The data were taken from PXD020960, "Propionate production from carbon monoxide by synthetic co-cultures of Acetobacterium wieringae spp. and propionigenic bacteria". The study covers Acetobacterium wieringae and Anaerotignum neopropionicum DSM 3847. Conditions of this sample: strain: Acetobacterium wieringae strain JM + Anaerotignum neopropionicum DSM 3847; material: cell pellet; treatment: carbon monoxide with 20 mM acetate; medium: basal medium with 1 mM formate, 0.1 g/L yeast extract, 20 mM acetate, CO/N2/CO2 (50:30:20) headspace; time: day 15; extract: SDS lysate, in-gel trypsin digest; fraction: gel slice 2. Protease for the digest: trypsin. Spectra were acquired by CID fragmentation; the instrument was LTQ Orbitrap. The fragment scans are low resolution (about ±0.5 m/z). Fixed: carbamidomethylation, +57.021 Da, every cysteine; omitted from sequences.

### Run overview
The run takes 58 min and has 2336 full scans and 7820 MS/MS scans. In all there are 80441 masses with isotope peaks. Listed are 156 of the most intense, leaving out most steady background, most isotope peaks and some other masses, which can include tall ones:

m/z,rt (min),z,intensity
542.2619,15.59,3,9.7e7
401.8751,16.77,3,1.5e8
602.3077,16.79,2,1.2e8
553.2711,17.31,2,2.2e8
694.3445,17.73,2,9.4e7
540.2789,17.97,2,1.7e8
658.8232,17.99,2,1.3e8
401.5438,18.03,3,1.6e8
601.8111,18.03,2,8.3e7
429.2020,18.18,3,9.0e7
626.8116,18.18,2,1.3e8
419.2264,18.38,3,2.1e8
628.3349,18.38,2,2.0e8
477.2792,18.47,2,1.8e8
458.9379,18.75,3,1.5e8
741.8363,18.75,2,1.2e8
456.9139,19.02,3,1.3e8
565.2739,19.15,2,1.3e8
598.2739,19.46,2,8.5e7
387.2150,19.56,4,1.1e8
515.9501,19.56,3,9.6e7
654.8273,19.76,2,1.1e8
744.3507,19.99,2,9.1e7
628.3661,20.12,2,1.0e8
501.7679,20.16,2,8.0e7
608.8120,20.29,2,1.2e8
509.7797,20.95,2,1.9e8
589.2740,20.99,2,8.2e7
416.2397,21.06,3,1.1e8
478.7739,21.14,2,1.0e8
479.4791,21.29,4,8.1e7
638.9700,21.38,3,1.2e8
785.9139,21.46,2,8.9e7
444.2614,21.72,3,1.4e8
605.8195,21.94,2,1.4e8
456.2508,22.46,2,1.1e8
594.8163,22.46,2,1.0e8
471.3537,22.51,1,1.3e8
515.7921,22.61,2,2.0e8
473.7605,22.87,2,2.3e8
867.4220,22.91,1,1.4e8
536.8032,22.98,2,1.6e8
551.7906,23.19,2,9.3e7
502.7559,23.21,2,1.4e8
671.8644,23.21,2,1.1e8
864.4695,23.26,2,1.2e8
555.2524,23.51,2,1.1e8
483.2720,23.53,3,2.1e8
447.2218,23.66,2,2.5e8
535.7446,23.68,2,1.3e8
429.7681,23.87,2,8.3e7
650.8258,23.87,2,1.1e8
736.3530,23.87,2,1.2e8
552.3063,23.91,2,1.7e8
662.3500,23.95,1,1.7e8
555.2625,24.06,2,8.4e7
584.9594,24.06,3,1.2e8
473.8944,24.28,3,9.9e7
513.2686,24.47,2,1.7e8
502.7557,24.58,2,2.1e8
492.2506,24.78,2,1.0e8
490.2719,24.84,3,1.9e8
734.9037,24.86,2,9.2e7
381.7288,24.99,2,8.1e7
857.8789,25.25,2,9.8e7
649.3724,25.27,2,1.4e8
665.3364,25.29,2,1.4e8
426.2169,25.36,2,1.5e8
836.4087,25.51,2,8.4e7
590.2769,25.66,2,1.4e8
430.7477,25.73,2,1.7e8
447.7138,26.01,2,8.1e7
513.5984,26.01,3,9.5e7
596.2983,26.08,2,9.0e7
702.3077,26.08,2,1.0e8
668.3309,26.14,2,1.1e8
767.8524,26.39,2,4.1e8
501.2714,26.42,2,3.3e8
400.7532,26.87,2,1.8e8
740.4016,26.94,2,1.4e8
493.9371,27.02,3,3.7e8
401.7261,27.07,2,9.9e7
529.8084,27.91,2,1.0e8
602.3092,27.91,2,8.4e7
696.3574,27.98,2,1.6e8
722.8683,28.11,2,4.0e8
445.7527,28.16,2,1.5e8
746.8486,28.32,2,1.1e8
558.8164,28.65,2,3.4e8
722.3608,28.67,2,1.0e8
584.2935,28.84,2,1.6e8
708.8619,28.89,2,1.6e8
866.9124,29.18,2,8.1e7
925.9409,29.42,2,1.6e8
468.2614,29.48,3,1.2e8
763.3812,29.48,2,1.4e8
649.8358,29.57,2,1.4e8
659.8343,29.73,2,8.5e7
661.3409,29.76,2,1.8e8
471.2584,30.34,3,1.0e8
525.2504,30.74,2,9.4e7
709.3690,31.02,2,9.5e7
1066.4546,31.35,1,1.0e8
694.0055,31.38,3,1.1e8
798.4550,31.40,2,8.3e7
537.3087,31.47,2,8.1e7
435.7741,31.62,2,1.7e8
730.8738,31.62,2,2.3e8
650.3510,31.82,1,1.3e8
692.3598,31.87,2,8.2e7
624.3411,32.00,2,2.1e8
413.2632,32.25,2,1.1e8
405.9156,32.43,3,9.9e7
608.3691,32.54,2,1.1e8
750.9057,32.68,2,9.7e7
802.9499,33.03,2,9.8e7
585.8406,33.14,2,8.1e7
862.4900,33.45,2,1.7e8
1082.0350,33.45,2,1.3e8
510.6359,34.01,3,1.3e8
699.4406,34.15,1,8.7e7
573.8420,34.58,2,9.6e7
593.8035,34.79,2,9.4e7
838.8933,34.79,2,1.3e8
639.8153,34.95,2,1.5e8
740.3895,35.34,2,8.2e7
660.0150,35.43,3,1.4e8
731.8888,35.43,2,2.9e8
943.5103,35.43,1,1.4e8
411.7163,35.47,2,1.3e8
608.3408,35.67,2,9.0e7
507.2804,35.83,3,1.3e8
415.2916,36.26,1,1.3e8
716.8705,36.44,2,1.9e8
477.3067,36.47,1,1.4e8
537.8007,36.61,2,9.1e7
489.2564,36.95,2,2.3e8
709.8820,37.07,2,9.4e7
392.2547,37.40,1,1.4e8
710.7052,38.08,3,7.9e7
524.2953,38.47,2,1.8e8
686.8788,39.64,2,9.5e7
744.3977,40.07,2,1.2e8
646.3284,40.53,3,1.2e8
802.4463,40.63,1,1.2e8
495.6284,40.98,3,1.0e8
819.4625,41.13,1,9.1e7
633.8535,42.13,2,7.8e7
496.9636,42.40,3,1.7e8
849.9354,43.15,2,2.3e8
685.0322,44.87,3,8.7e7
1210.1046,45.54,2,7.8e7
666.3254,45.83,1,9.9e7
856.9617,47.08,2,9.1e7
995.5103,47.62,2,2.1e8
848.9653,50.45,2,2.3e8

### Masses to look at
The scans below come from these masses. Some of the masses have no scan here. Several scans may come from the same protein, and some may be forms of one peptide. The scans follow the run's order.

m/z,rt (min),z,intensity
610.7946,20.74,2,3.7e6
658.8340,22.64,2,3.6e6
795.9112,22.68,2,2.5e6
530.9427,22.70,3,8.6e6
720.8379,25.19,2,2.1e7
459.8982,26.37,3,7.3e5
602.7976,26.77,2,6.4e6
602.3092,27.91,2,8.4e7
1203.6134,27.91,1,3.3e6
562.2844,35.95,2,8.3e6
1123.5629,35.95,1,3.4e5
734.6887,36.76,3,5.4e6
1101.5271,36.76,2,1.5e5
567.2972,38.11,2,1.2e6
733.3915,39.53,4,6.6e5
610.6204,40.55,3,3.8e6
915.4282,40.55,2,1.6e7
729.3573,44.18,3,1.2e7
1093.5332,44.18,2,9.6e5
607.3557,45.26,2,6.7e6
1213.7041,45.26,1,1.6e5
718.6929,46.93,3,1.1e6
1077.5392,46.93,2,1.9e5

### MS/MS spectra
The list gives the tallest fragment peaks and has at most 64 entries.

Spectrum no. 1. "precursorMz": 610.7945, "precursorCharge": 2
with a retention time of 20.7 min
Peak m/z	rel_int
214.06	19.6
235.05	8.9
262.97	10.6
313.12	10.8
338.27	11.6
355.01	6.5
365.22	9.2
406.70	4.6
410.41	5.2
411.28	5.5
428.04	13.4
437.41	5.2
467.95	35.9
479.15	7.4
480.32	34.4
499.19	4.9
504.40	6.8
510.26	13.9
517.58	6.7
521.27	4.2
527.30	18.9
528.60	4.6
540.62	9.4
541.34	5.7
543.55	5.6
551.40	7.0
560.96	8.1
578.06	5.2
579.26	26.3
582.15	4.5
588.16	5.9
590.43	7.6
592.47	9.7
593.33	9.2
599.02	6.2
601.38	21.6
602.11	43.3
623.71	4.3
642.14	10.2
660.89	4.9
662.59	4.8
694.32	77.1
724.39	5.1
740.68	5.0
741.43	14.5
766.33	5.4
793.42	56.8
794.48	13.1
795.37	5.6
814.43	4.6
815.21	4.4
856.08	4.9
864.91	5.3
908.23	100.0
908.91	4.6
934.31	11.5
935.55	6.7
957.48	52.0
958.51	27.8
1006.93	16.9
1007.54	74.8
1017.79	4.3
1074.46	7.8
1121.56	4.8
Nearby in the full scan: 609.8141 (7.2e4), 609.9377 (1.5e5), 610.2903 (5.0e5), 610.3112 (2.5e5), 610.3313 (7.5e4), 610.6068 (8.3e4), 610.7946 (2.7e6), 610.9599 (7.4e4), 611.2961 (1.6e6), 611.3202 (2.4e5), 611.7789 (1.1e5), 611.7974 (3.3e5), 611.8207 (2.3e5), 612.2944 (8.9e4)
Assigned peaks:
- y3 +AM(ox)K, 365.22
- y4 +D, 480.32
- y5 +V, 579.26
- y6 +D, 694.32
- y7 +V, 793.42
- y8 +D, 908.23
- y9 +V, 1007.54
- y9^2, 504.40
- y10 +N, 1121.56
- b2 +VN, 214.06
- b3 +V, 313.12
- b4 +D, 428.04
- b5 +V, 527.30
- b6 +D, 642.14
- b7 +V, 741.43
- b10 +DAM(ox), 1074.46
- b4-17, 411.28
- b5-17, 510.26
- b7-17, 724.39
- prec-18^2, 602.11
- y7 isotope, 794.48
Ranking: {"VNVDVDVDAM(ox)K": "99%"}

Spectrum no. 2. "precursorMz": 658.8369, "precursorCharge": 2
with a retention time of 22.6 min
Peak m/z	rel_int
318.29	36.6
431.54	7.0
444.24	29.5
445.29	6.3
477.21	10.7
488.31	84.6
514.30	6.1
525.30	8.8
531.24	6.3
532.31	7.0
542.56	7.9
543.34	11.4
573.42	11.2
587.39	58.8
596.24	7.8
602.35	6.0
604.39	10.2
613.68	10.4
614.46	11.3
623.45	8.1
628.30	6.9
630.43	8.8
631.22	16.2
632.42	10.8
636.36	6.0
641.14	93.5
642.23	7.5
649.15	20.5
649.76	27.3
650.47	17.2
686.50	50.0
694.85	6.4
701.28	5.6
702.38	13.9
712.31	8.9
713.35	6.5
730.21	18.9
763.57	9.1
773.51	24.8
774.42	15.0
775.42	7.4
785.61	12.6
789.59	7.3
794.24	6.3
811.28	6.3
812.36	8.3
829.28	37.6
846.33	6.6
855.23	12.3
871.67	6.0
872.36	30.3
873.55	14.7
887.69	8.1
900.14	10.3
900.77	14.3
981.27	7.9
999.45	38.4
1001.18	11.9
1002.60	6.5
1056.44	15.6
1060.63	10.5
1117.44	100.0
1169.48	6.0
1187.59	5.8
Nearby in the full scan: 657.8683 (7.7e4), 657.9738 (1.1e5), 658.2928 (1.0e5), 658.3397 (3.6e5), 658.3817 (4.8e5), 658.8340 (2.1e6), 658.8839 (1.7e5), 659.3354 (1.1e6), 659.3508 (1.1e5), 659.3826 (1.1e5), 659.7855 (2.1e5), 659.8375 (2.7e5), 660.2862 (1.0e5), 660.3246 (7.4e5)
Assigned peaks:
- y4, 318.29
- y6 +GI, 488.31
- y7 +V, 587.39
- y8 +V, 686.50
- y9 +V, 785.61
- y11 +CD, 1060.63
- y12 +G, 1117.44
- y13^2 +Q, 623.45
- b5, 532.31
- b6 +V, 631.22
- b7 +V, 730.21
- b8 +V, 829.28
- b10 +GI, 999.45
- b11 +G, 1056.44
- b5-18, 514.30
- b7-18, 712.31
- b8-18, 811.28
- b8-17, 812.36
- y13-18^2 or b6-17, 614.46
- prec-18^2, 649.76
Ranking: {"AQGCDVVVGIGGGK": "99%"}

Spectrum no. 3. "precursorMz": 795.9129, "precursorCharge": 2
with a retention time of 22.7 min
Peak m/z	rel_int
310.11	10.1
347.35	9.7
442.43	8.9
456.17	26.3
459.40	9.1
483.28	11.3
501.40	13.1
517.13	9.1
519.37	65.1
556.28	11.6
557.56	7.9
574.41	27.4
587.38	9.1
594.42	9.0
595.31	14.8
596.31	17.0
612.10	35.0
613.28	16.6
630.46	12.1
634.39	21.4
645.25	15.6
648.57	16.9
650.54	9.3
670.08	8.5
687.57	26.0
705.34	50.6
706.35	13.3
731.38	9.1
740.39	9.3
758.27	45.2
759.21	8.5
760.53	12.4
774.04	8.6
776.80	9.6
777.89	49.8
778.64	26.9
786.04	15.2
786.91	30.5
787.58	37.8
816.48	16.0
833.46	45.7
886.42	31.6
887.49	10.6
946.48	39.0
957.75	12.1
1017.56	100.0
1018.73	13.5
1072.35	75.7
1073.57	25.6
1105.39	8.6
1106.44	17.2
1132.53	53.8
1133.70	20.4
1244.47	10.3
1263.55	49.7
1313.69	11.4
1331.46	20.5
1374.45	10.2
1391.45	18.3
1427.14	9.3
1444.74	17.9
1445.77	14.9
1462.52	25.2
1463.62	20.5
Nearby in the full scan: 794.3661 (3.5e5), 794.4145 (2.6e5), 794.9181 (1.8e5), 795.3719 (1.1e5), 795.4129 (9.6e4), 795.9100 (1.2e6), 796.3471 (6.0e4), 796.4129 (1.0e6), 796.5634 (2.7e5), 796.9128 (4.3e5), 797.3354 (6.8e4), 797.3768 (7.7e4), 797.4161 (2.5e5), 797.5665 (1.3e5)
Assigned peaks:
- y3 +SIK, 347.35
- y5 +TA, 519.37
- y6 +D, 634.39
- y7 +A, 705.34
- y8 +Q, 833.46
- y9 +L, 946.48
- y10 +A, 1017.56
- y11 +D, 1132.53
- y12 +M, 1263.55
- y13 +Q, 1391.45
- y14 +A, 1462.52
- b4, 459.40
- b5 +D, 574.41
- b6 +A, 645.25
- b7 +L, 758.27
- b8 +Q, 886.42
- b10 +AD, 1072.35
- b11^2 +T, 587.38
- b12 +A, 1244.47
- b13 +S, 1331.46
- b14 +I, 1444.74
- y11-18^2, 557.56
- b3-18, 310.11
- b5-18, 556.28
- b7-18, 740.39
- b13-18, 1313.69
- prec-18^2, 786.91
- y7 isotope, 706.35
- b7 isotope, 759.21
- b8 isotope, 887.49
- y10 isotope, 1018.73
- y11 isotope, 1133.70
- b14 isotope, 1445.77
- y14 isotope, 1463.62
Ranking: {"KAQMDALQADTASIK": "99%"}

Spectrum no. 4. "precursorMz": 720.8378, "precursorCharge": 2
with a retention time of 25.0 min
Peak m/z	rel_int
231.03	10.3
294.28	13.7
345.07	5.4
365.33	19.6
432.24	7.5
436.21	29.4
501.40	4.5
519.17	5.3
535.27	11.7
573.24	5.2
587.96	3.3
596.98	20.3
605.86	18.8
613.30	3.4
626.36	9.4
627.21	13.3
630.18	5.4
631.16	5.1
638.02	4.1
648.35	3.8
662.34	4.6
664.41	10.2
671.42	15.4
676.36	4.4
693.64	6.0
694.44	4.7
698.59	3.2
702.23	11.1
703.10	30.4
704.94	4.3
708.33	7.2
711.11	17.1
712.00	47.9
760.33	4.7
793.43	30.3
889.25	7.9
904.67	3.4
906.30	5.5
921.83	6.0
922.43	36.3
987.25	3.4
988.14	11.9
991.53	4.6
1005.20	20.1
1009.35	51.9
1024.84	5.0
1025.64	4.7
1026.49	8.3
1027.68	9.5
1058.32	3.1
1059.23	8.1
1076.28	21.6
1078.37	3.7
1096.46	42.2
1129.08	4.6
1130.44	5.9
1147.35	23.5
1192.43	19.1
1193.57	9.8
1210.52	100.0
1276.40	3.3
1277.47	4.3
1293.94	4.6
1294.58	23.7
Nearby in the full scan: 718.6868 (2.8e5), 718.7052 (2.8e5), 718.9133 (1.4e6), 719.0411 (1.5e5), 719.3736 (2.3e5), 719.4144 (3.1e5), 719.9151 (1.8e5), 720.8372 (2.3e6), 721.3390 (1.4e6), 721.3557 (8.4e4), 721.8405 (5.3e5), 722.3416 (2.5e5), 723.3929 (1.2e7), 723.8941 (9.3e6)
Assigned peaks:
- y2 +FK, 294.28
- y3 +A, 365.33
- y4 +A, 436.21
- y5 +V, 535.27
- y6 +E, 664.41
- y7 +E, 793.43
- y8 +E, 922.43
- y9 +S, 1009.35
- y10 +S, 1096.46
- y11 +N, 1210.52
- y11^2, 605.86
- y12^2 +M, 671.42
- b2 +VM, 231.03
- b3 +N, 345.07
- b4 +S, 432.24
- b5 +S, 519.17
- b6 +E, 648.35
- b8 +EE, 906.30
- b9 +V, 1005.20
- b10 +A, 1076.28
- b11 +A, 1147.35
- b12 +F, 1294.58
- y9-18, 991.53
- y10-18, 1078.37
- y11-18, 1192.43
- y11-18^2, 596.98
- b6-18, 630.18
- b7-17, 760.33
- b8-17, 889.25
- b9-18, 987.25
- b10-18, 1058.32
- b11-17, 1130.44
- b12-18, 1276.40
- b12-17, 1277.47
- prec-18^2, 712.00
- y11-18 isotope, 1193.57
Ranking: {"VMNSSEEEVAAFK": "99%"}

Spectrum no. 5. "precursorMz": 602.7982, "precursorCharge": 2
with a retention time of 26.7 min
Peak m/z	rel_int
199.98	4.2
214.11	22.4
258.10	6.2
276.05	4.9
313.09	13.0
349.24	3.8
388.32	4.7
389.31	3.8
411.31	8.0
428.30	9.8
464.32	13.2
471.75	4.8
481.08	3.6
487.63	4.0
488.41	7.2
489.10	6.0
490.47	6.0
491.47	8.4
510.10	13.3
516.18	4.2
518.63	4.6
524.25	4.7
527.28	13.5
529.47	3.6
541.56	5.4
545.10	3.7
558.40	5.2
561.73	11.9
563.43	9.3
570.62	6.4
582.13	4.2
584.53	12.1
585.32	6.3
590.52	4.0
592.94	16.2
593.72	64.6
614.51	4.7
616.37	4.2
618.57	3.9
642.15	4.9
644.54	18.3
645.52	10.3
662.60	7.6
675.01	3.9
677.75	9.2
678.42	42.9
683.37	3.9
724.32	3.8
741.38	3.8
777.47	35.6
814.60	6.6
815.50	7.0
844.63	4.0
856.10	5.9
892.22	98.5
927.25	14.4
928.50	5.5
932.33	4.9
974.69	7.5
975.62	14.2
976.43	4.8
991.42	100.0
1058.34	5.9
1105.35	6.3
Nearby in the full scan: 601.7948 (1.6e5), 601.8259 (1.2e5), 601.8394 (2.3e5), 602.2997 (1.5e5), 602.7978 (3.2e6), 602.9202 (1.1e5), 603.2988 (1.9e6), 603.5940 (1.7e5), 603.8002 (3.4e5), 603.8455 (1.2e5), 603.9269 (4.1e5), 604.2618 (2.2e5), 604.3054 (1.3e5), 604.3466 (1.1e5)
Against scan 1, the neutral mass is about 15.99 Da lighter. Shared peaks include scan 1's b2, b3, b4, b5 and b7. Moved by the same mass: that scan's b10 to 1058.34, y3 to 349.24, y4 to 464.32, y5 to 563.43, y6 to 678.42.
Assigned peaks:
- y3 +AMK, 349.24
- y4 +D, 464.32
- y5 +V, 563.43
- y6 +D, 678.42
- y7 +V, 777.47
- y8 +D, 892.22
- y9 +V, 991.42
- b2 +VN, 214.11
- b3 +V, 313.09
- b4 +D, 428.30
- b5 +V, 527.28
- b7 +DV, 741.38
- b9 +DA, 927.25
- b10 +M, 1058.34
- b4-17, 411.31
- b5-17, 510.10
- b7-17, 724.32
- prec-18^2, 593.72
Ranking: {"VNVDVDVDAMK": "99%"}

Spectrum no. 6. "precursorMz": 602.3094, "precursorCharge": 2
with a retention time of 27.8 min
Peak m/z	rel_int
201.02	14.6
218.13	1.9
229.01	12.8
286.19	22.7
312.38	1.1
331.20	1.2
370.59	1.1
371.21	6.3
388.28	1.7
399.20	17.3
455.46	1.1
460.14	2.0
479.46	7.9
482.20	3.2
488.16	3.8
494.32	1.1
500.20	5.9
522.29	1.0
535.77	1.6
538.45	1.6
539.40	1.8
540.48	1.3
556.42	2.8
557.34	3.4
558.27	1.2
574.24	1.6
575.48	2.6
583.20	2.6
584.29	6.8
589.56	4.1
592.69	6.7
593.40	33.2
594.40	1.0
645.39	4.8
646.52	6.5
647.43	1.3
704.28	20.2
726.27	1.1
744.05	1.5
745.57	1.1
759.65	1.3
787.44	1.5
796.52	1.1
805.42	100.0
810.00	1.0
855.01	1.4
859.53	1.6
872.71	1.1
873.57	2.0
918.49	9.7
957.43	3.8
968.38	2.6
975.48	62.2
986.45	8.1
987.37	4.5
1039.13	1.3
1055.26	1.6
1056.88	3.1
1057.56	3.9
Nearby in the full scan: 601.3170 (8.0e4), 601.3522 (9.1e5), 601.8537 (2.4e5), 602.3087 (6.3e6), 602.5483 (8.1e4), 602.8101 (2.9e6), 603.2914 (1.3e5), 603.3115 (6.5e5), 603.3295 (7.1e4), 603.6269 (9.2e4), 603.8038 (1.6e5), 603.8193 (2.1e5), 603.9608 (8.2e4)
Assigned peaks:
- y6, 704.28
- y7 +T, 805.42
- y8 +L, 918.49
- y9 +G, 975.48
- y9^2, 488.16
- b2 +DL, 229.01
- b3 +G, 286.19
- b4 +L, 399.20
- b5 +T, 500.20
- b9, 986.45
- b10 +A, 1057.56
- y9-18, 957.43
- b5-18, 482.20
- b9-18, 968.38
- a4, 371.21
- a2 or y2-17, 201.02
- prec-18^2, 593.40
- b9 isotope, 987.37
Ranking: {"DLGLTDEEIAK": "99%"}

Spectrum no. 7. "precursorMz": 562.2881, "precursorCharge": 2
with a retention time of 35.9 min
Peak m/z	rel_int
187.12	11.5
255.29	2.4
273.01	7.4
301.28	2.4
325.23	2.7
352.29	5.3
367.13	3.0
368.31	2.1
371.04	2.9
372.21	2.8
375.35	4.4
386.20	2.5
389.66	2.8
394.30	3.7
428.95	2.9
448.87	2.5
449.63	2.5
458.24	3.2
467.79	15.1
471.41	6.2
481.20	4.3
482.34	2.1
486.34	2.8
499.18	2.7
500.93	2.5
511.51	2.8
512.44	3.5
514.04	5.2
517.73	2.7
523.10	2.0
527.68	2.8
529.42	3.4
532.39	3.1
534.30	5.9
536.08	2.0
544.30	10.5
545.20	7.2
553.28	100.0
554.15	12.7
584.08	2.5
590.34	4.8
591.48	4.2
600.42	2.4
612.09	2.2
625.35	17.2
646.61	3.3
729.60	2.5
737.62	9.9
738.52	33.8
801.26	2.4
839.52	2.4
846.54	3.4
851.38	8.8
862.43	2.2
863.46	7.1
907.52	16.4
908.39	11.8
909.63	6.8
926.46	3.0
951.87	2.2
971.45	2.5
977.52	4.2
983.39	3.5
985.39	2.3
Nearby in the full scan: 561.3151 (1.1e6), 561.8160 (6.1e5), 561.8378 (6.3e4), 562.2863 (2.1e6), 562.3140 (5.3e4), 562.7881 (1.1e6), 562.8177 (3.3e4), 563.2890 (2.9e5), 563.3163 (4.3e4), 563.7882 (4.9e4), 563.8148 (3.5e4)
Assigned peaks:
- y5, 625.35
- y6 +I, 738.52
- y7 +L, 851.38
- b4, 386.20
- b9, 977.52
- y8-18^2, 467.79
- b3-18, 255.29
- prec-18^2, 553.28
Ranking: {"GNTLIDDFTK": "95%"}

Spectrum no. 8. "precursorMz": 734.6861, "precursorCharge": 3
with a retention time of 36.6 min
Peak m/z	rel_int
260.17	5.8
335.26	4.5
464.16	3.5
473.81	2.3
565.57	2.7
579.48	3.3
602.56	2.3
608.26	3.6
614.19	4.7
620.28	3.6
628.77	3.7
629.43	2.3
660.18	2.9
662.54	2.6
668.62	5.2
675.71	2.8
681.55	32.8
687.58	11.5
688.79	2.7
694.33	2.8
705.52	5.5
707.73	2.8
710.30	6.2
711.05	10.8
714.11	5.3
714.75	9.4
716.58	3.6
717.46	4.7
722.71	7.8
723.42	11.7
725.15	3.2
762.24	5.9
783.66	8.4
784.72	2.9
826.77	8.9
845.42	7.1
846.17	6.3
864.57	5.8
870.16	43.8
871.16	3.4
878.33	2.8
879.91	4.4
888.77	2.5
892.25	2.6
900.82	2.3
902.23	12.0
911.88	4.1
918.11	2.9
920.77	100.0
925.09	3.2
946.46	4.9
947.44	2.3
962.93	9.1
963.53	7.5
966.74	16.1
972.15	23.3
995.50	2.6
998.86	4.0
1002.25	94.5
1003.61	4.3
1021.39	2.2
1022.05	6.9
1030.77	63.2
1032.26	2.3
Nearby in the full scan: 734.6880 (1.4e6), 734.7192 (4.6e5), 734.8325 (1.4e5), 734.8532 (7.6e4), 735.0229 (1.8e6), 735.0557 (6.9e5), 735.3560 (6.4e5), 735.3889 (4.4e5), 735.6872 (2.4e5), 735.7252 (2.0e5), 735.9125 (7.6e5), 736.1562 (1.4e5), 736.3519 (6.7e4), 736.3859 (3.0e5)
Assigned peaks:
- y2 +IK, 260.17
- y14^2, 826.77
- y15^2 +S, 870.16
- y16^2 +T, 920.77
- y17^2 +Y, 1002.25
- y18^2 +G, 1030.77
- y18^3, 687.58
- y19^3 +A, 711.05
- b5, 464.16
- b18^2, 972.15
- y18-18^3, 681.55
- b18-18^2, 962.93
Ranking: {"AAGYTSEM(ox)IDDSLESLKDIK": "90%"}

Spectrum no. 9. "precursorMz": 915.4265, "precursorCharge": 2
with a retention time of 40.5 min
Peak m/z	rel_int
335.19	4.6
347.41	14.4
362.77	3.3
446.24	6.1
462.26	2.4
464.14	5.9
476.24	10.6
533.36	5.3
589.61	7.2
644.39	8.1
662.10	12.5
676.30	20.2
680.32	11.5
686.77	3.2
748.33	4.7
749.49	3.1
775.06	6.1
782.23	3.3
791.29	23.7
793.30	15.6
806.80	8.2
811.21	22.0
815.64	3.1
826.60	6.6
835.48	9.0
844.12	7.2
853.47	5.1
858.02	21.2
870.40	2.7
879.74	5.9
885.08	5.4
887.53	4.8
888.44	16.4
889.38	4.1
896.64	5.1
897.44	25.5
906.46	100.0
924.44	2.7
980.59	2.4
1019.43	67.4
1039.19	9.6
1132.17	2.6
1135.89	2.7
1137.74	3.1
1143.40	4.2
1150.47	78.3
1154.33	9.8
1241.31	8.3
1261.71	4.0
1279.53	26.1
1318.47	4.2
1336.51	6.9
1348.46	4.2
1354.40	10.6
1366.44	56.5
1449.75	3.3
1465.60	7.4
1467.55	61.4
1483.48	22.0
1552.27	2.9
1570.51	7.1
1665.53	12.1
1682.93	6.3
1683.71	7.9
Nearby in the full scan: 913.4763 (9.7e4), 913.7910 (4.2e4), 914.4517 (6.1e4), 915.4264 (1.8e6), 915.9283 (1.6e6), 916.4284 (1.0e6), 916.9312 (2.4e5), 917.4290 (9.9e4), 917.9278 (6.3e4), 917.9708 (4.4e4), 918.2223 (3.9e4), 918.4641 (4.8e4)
Assigned peaks:
- y4, 476.24
- y6 +SL, 676.30
- y7 +D, 791.29
- y9 +ID, 1019.43
- y10 +M, 1150.47
- y11 +E, 1279.53
- y12 +S, 1366.44
- y13 +T, 1467.55
- y16^2 +AGY, 879.74
- b5, 464.14
- b7 +SE, 680.32
- b8 +M, 811.21
- b9 +I, 924.44
- b10 +D, 1039.19
- b11 +D, 1154.33
- b12 +S, 1241.31
- b13 +L, 1354.40
- b14 +E, 1483.48
- b15 +S, 1570.51
- b16 +L, 1683.71
- y12-18, 1348.46
- y14-18^2, 806.80
- y15-18^2, 835.48
- b5-18, 446.24
- b7-18, 662.10
- b8-18, 793.30
- b13-18, 1336.51
- b14-18, 1465.60
- b16-18, 1665.53
- a4, 335.19
Ranking: {"AAGYTSEMIDDSLESLK": "99%"}

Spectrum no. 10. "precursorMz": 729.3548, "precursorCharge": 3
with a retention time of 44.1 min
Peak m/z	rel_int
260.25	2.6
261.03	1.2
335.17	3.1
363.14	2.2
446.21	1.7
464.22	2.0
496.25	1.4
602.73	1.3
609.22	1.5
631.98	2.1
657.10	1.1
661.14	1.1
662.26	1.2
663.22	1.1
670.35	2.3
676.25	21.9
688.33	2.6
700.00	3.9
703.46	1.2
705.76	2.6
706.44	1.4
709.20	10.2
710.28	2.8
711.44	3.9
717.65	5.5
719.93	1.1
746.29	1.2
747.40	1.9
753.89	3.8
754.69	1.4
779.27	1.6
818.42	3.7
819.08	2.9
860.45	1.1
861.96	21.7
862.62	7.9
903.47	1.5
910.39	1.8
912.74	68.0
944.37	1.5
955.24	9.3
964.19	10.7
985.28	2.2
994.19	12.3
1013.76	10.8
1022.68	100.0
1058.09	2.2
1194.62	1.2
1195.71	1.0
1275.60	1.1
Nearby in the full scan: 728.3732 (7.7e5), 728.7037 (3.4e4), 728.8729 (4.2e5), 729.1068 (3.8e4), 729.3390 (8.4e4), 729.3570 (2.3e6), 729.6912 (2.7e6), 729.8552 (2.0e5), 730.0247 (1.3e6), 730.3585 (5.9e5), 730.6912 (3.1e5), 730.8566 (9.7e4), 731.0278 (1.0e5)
Compared with scan 8, this peptide measures about 15.99 Da lighter. The peaks in common include scan 8's y2. Moved by the same mass, divided by the ion's charge: scan 8's b18^2 to 964.19, y14^2 to 818.42, y15^2 to 861.96, y16^2 to 912.74, y17^2 to 994.19.
Assigned peaks:
- y2 +IK, 260.25
- y11^2, 631.98
- y12^2 +I, 688.33
- y13^2 +M, 753.89
- y14^2 +E, 818.42
- y15^2 +S, 861.96
- y16^2 +T, 912.74
- y17^2 +Y, 994.19
- y18^2 +G, 1022.68
- y19^2 +A, 1058.09
- y19^3, 705.76
- b4, 363.14
- b18^2, 964.19
- y18-18^2, 1013.76
- y18-18^3, 676.25
- b18-18^2, 955.24
- a4, 335.17
Ranking: {"AAGYTSEMIDDSLESLKDIK": "99%"}

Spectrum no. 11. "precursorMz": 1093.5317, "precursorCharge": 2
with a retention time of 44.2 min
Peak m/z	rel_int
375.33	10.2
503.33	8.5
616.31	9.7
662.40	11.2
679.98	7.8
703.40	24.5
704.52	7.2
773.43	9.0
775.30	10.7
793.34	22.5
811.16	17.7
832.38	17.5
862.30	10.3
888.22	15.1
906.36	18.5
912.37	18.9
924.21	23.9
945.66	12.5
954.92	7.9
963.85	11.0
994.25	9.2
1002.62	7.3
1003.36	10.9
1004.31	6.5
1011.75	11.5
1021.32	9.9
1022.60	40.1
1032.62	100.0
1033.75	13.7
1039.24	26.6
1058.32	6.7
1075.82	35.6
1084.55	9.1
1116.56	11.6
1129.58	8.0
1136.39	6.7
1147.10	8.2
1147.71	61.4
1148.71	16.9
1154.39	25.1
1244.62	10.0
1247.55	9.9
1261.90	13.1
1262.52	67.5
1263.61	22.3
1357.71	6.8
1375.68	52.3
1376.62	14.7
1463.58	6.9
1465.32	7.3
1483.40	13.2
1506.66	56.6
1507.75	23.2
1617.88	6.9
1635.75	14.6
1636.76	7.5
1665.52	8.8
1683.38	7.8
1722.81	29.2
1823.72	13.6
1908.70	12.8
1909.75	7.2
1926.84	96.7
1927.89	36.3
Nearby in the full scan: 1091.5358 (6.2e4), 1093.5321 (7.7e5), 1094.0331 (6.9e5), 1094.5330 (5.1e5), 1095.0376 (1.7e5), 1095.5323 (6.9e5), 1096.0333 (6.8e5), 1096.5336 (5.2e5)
The same neutral mass as scan 10, in a different charge state and at about the same time. Shared peaks include scan 10's b18^2, y16^2, y17^2 and y18^2.
Assigned peaks:
- y3 +DIK, 375.33
- y4 +K, 503.33
- y5 +L, 616.31
- y6 +S, 703.40
- y7 +E, 832.38
- y8 +L, 945.66
- y9 +S, 1032.62
- y10 +D, 1147.71
- y11 +D, 1262.52
- y12 +I, 1375.68
- y13 +M, 1506.66
- y14 +E, 1635.75
- y15 +S, 1722.81
- y16 +T, 1823.72
- y16^2, 912.37
- y17^2 +Y, 994.25
- y18^2 +G, 1022.60
- b8, 811.16
- b9 +I, 924.21
- b10 +D, 1039.24
- b11 +D, 1154.39
- b18, 1926.84
- b18^2, 963.85
- y10-18, 1129.58
- y11-18, 1244.62
- y12-18, 1357.71
- y14-18, 1617.88
- b8-18, 793.34
- b9-18, 906.36
- b10-18, 1021.32
- b11-18, 1136.39
- b18-18, 1908.70
- b18-18^2, 954.92
- prec-18^2, 1084.55
- y6 isotope, 704.52
- y9 isotope, 1033.75
- y10 isotope, 1148.71
- y11 isotope, 1263.61
- y12 isotope, 1376.62
- y13 isotope, 1507.75
- y14 isotope, 1636.76
- b18 isotope, 1927.89
Ranking: {"AAGYTSEMIDDSLESLKDIK": "99%"}

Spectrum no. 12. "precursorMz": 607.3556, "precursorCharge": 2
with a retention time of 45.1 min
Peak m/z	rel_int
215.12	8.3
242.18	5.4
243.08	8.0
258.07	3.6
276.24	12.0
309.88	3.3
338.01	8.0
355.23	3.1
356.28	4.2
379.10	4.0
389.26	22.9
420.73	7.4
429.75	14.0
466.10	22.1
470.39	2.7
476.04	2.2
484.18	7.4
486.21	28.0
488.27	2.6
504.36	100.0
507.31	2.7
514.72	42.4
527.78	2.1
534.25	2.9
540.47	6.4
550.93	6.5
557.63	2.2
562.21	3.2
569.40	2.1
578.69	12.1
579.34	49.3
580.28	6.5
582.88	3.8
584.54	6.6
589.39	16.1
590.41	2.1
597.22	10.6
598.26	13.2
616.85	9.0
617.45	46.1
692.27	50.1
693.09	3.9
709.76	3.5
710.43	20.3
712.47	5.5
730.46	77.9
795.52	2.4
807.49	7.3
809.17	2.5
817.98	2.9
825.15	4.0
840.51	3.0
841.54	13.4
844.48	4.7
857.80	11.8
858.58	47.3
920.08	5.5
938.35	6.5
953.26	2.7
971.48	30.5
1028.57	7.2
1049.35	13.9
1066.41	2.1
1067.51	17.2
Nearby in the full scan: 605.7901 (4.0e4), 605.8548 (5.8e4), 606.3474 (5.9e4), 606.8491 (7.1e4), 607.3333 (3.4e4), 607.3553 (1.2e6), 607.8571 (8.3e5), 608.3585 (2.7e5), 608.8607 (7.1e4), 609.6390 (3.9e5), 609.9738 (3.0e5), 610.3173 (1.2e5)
Assigned peaks:
- y2 +EK, 276.24
- y3 +L, 389.26
- y4 +D, 504.36
- y5 +L, 617.45
- y6 +L, 730.46
- y7 +Q, 858.58
- y7^2, 429.75
- y8 +I, 971.48
- b2 +EL, 243.08
- b3 +I, 356.28
- b4 +Q, 484.18
- b5 +L, 597.22
- b6 +L, 710.43
- b9 +DLE, 1067.51
- y2-18, 258.07
- y6-18, 712.47
- y7-18, 840.51
- y7-17, 841.54
- b4-18, 466.10
- b5-18, 579.34
- b7-18, 807.49
- a2, 215.12
- a5, 569.40
- y4-18 or y8^2, 486.21
- prec-18^2, 598.26
Ranking: {"ELIQLLDLEK": "99%"}

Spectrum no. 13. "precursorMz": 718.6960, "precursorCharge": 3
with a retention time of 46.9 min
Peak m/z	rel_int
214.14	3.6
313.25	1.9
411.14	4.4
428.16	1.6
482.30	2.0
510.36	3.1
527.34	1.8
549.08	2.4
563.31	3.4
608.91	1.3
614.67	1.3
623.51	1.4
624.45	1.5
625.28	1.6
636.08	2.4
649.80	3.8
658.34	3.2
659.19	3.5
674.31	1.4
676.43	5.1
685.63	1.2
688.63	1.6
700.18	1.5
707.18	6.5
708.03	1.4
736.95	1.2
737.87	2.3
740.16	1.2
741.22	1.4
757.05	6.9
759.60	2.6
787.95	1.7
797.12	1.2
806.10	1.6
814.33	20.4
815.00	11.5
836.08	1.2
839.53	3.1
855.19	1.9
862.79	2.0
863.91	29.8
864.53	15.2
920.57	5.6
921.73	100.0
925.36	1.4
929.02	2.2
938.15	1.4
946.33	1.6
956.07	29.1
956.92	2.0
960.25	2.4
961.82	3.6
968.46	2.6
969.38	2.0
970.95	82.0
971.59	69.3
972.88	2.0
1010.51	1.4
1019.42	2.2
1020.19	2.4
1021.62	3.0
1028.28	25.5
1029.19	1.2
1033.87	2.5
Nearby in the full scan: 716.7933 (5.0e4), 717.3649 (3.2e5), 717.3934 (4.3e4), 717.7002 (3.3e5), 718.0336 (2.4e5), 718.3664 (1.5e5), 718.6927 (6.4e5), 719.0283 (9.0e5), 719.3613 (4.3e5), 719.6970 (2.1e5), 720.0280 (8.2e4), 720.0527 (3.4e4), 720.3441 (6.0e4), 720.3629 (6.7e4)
Assigned peaks:
- y5, 563.31
- y6 +I, 676.43
- y7 +Y, 839.53
- y8 +E, 968.46
- y9^2 +K, 549.08
- y13^2, 757.05
- y14^2 +D, 814.33
- y15^2 +V, 863.91
- y16^2 +D, 921.73
- y17^2 +V, 970.95
- y18^2 +N, 1028.28
- b2 +VN, 214.14
- b5-17, 510.36
- y8 isotope, 969.38
Ranking: {"VNVDVDVDAMKEYITDISK": "99%"}

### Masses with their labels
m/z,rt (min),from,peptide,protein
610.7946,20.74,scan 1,VNVDVDVDAM(ox)K,Copper amine oxidase-like N-terminal domain-containing protein (A0A136WDV8)
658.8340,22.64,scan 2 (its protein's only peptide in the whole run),AQGCDVVVGIGGGK,Glycerol dehydrogenase (A0A5D0WQ94) (rests on one peptide)
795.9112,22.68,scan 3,KAQMDALQADTASIK,Copper amine oxidase-like N-terminal domain-containing protein (A0A136WDV8)
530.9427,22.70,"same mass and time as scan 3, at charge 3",KAQMDALQADTASIK,Copper amine oxidase-like N-terminal domain-containing protein (A0A136WDV8)
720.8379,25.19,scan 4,VMNSSEEEVAAFK,Copper amine oxidase-like N-terminal domain-containing protein (A0A136WDV8)
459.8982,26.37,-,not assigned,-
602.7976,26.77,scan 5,VNVDVDVDAMK,Copper amine oxidase-like N-terminal domain-containing protein (A0A136WDV8)
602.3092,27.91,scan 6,DLGLTDEEIAK,Copper amine oxidase-like N-terminal domain-containing protein (A0A136WDV8)
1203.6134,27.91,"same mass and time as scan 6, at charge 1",DLGLTDEEIAK,Copper amine oxidase-like N-terminal domain-containing protein (A0A136WDV8)
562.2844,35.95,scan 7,GNTLIDDFTK,Magnesium transport protein CorA (A0A1F2PGE8)
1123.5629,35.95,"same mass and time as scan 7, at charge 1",GNTLIDDFTK,Magnesium transport protein CorA (A0A1F2PGE8)
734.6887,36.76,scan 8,AAGYTSEM(ox)IDDSLESLKDIK,Copper amine oxidase-like N-terminal domain-containing protein (A0A136WDV8)
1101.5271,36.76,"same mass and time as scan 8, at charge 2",AAGYTSEM(ox)IDDSLESLKDIK,Copper amine oxidase-like N-terminal domain-containing protein (A0A136WDV8)
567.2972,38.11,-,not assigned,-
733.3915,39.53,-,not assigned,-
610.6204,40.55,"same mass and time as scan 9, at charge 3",AAGYTSEMIDDSLESLK,Copper amine oxidase-like N-terminal domain-containing protein (A0A136WDV8)
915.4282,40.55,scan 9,AAGYTSEMIDDSLESLK,Copper amine oxidase-like N-terminal domain-containing protein (A0A136WDV8)
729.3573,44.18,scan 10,AAGYTSEMIDDSLESLKDIK,Copper amine oxidase-like N-terminal domain-containing protein (A0A136WDV8)
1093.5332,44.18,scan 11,AAGYTSEMIDDSLESLKDIK,Copper amine oxidase-like N-terminal domain-containing protein (A0A136WDV8)
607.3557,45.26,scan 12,ELIQLLDLEK,Magnesium transport protein CorA (A0A1F2PGE8)
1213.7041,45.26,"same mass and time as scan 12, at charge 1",ELIQLLDLEK,Magnesium transport protein CorA (A0A1F2PGE8)
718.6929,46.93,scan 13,VNVDVDVDAMKEYITDISK,Copper amine oxidase-like N-terminal domain-containing protein (A0A136WDV8)
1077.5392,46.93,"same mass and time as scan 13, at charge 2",VNVDVDVDAMKEYITDISK,Copper amine oxidase-like N-terminal domain-containing protein (A0A136WDV8)

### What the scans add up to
- Scans 1, 3, 4, 5, 6, 8, 9, 10, 11 and 13: 7 peptides of Copper amine oxidase-like N-terminal domain-containing protein (CLNEO_20600, A0A136WDV8, Anaerotignum neopropionicum). These scans cover residues 48-86, 184-194 and 272-298 of its 512 residues.
- Scans 7 and 12: 2 peptides of Magnesium transport protein CorA (corA_2, A0A1F2PGE8, Acetobacterium wieringae). These scans cover residues 107-116 and 168-177 of its 309 residues.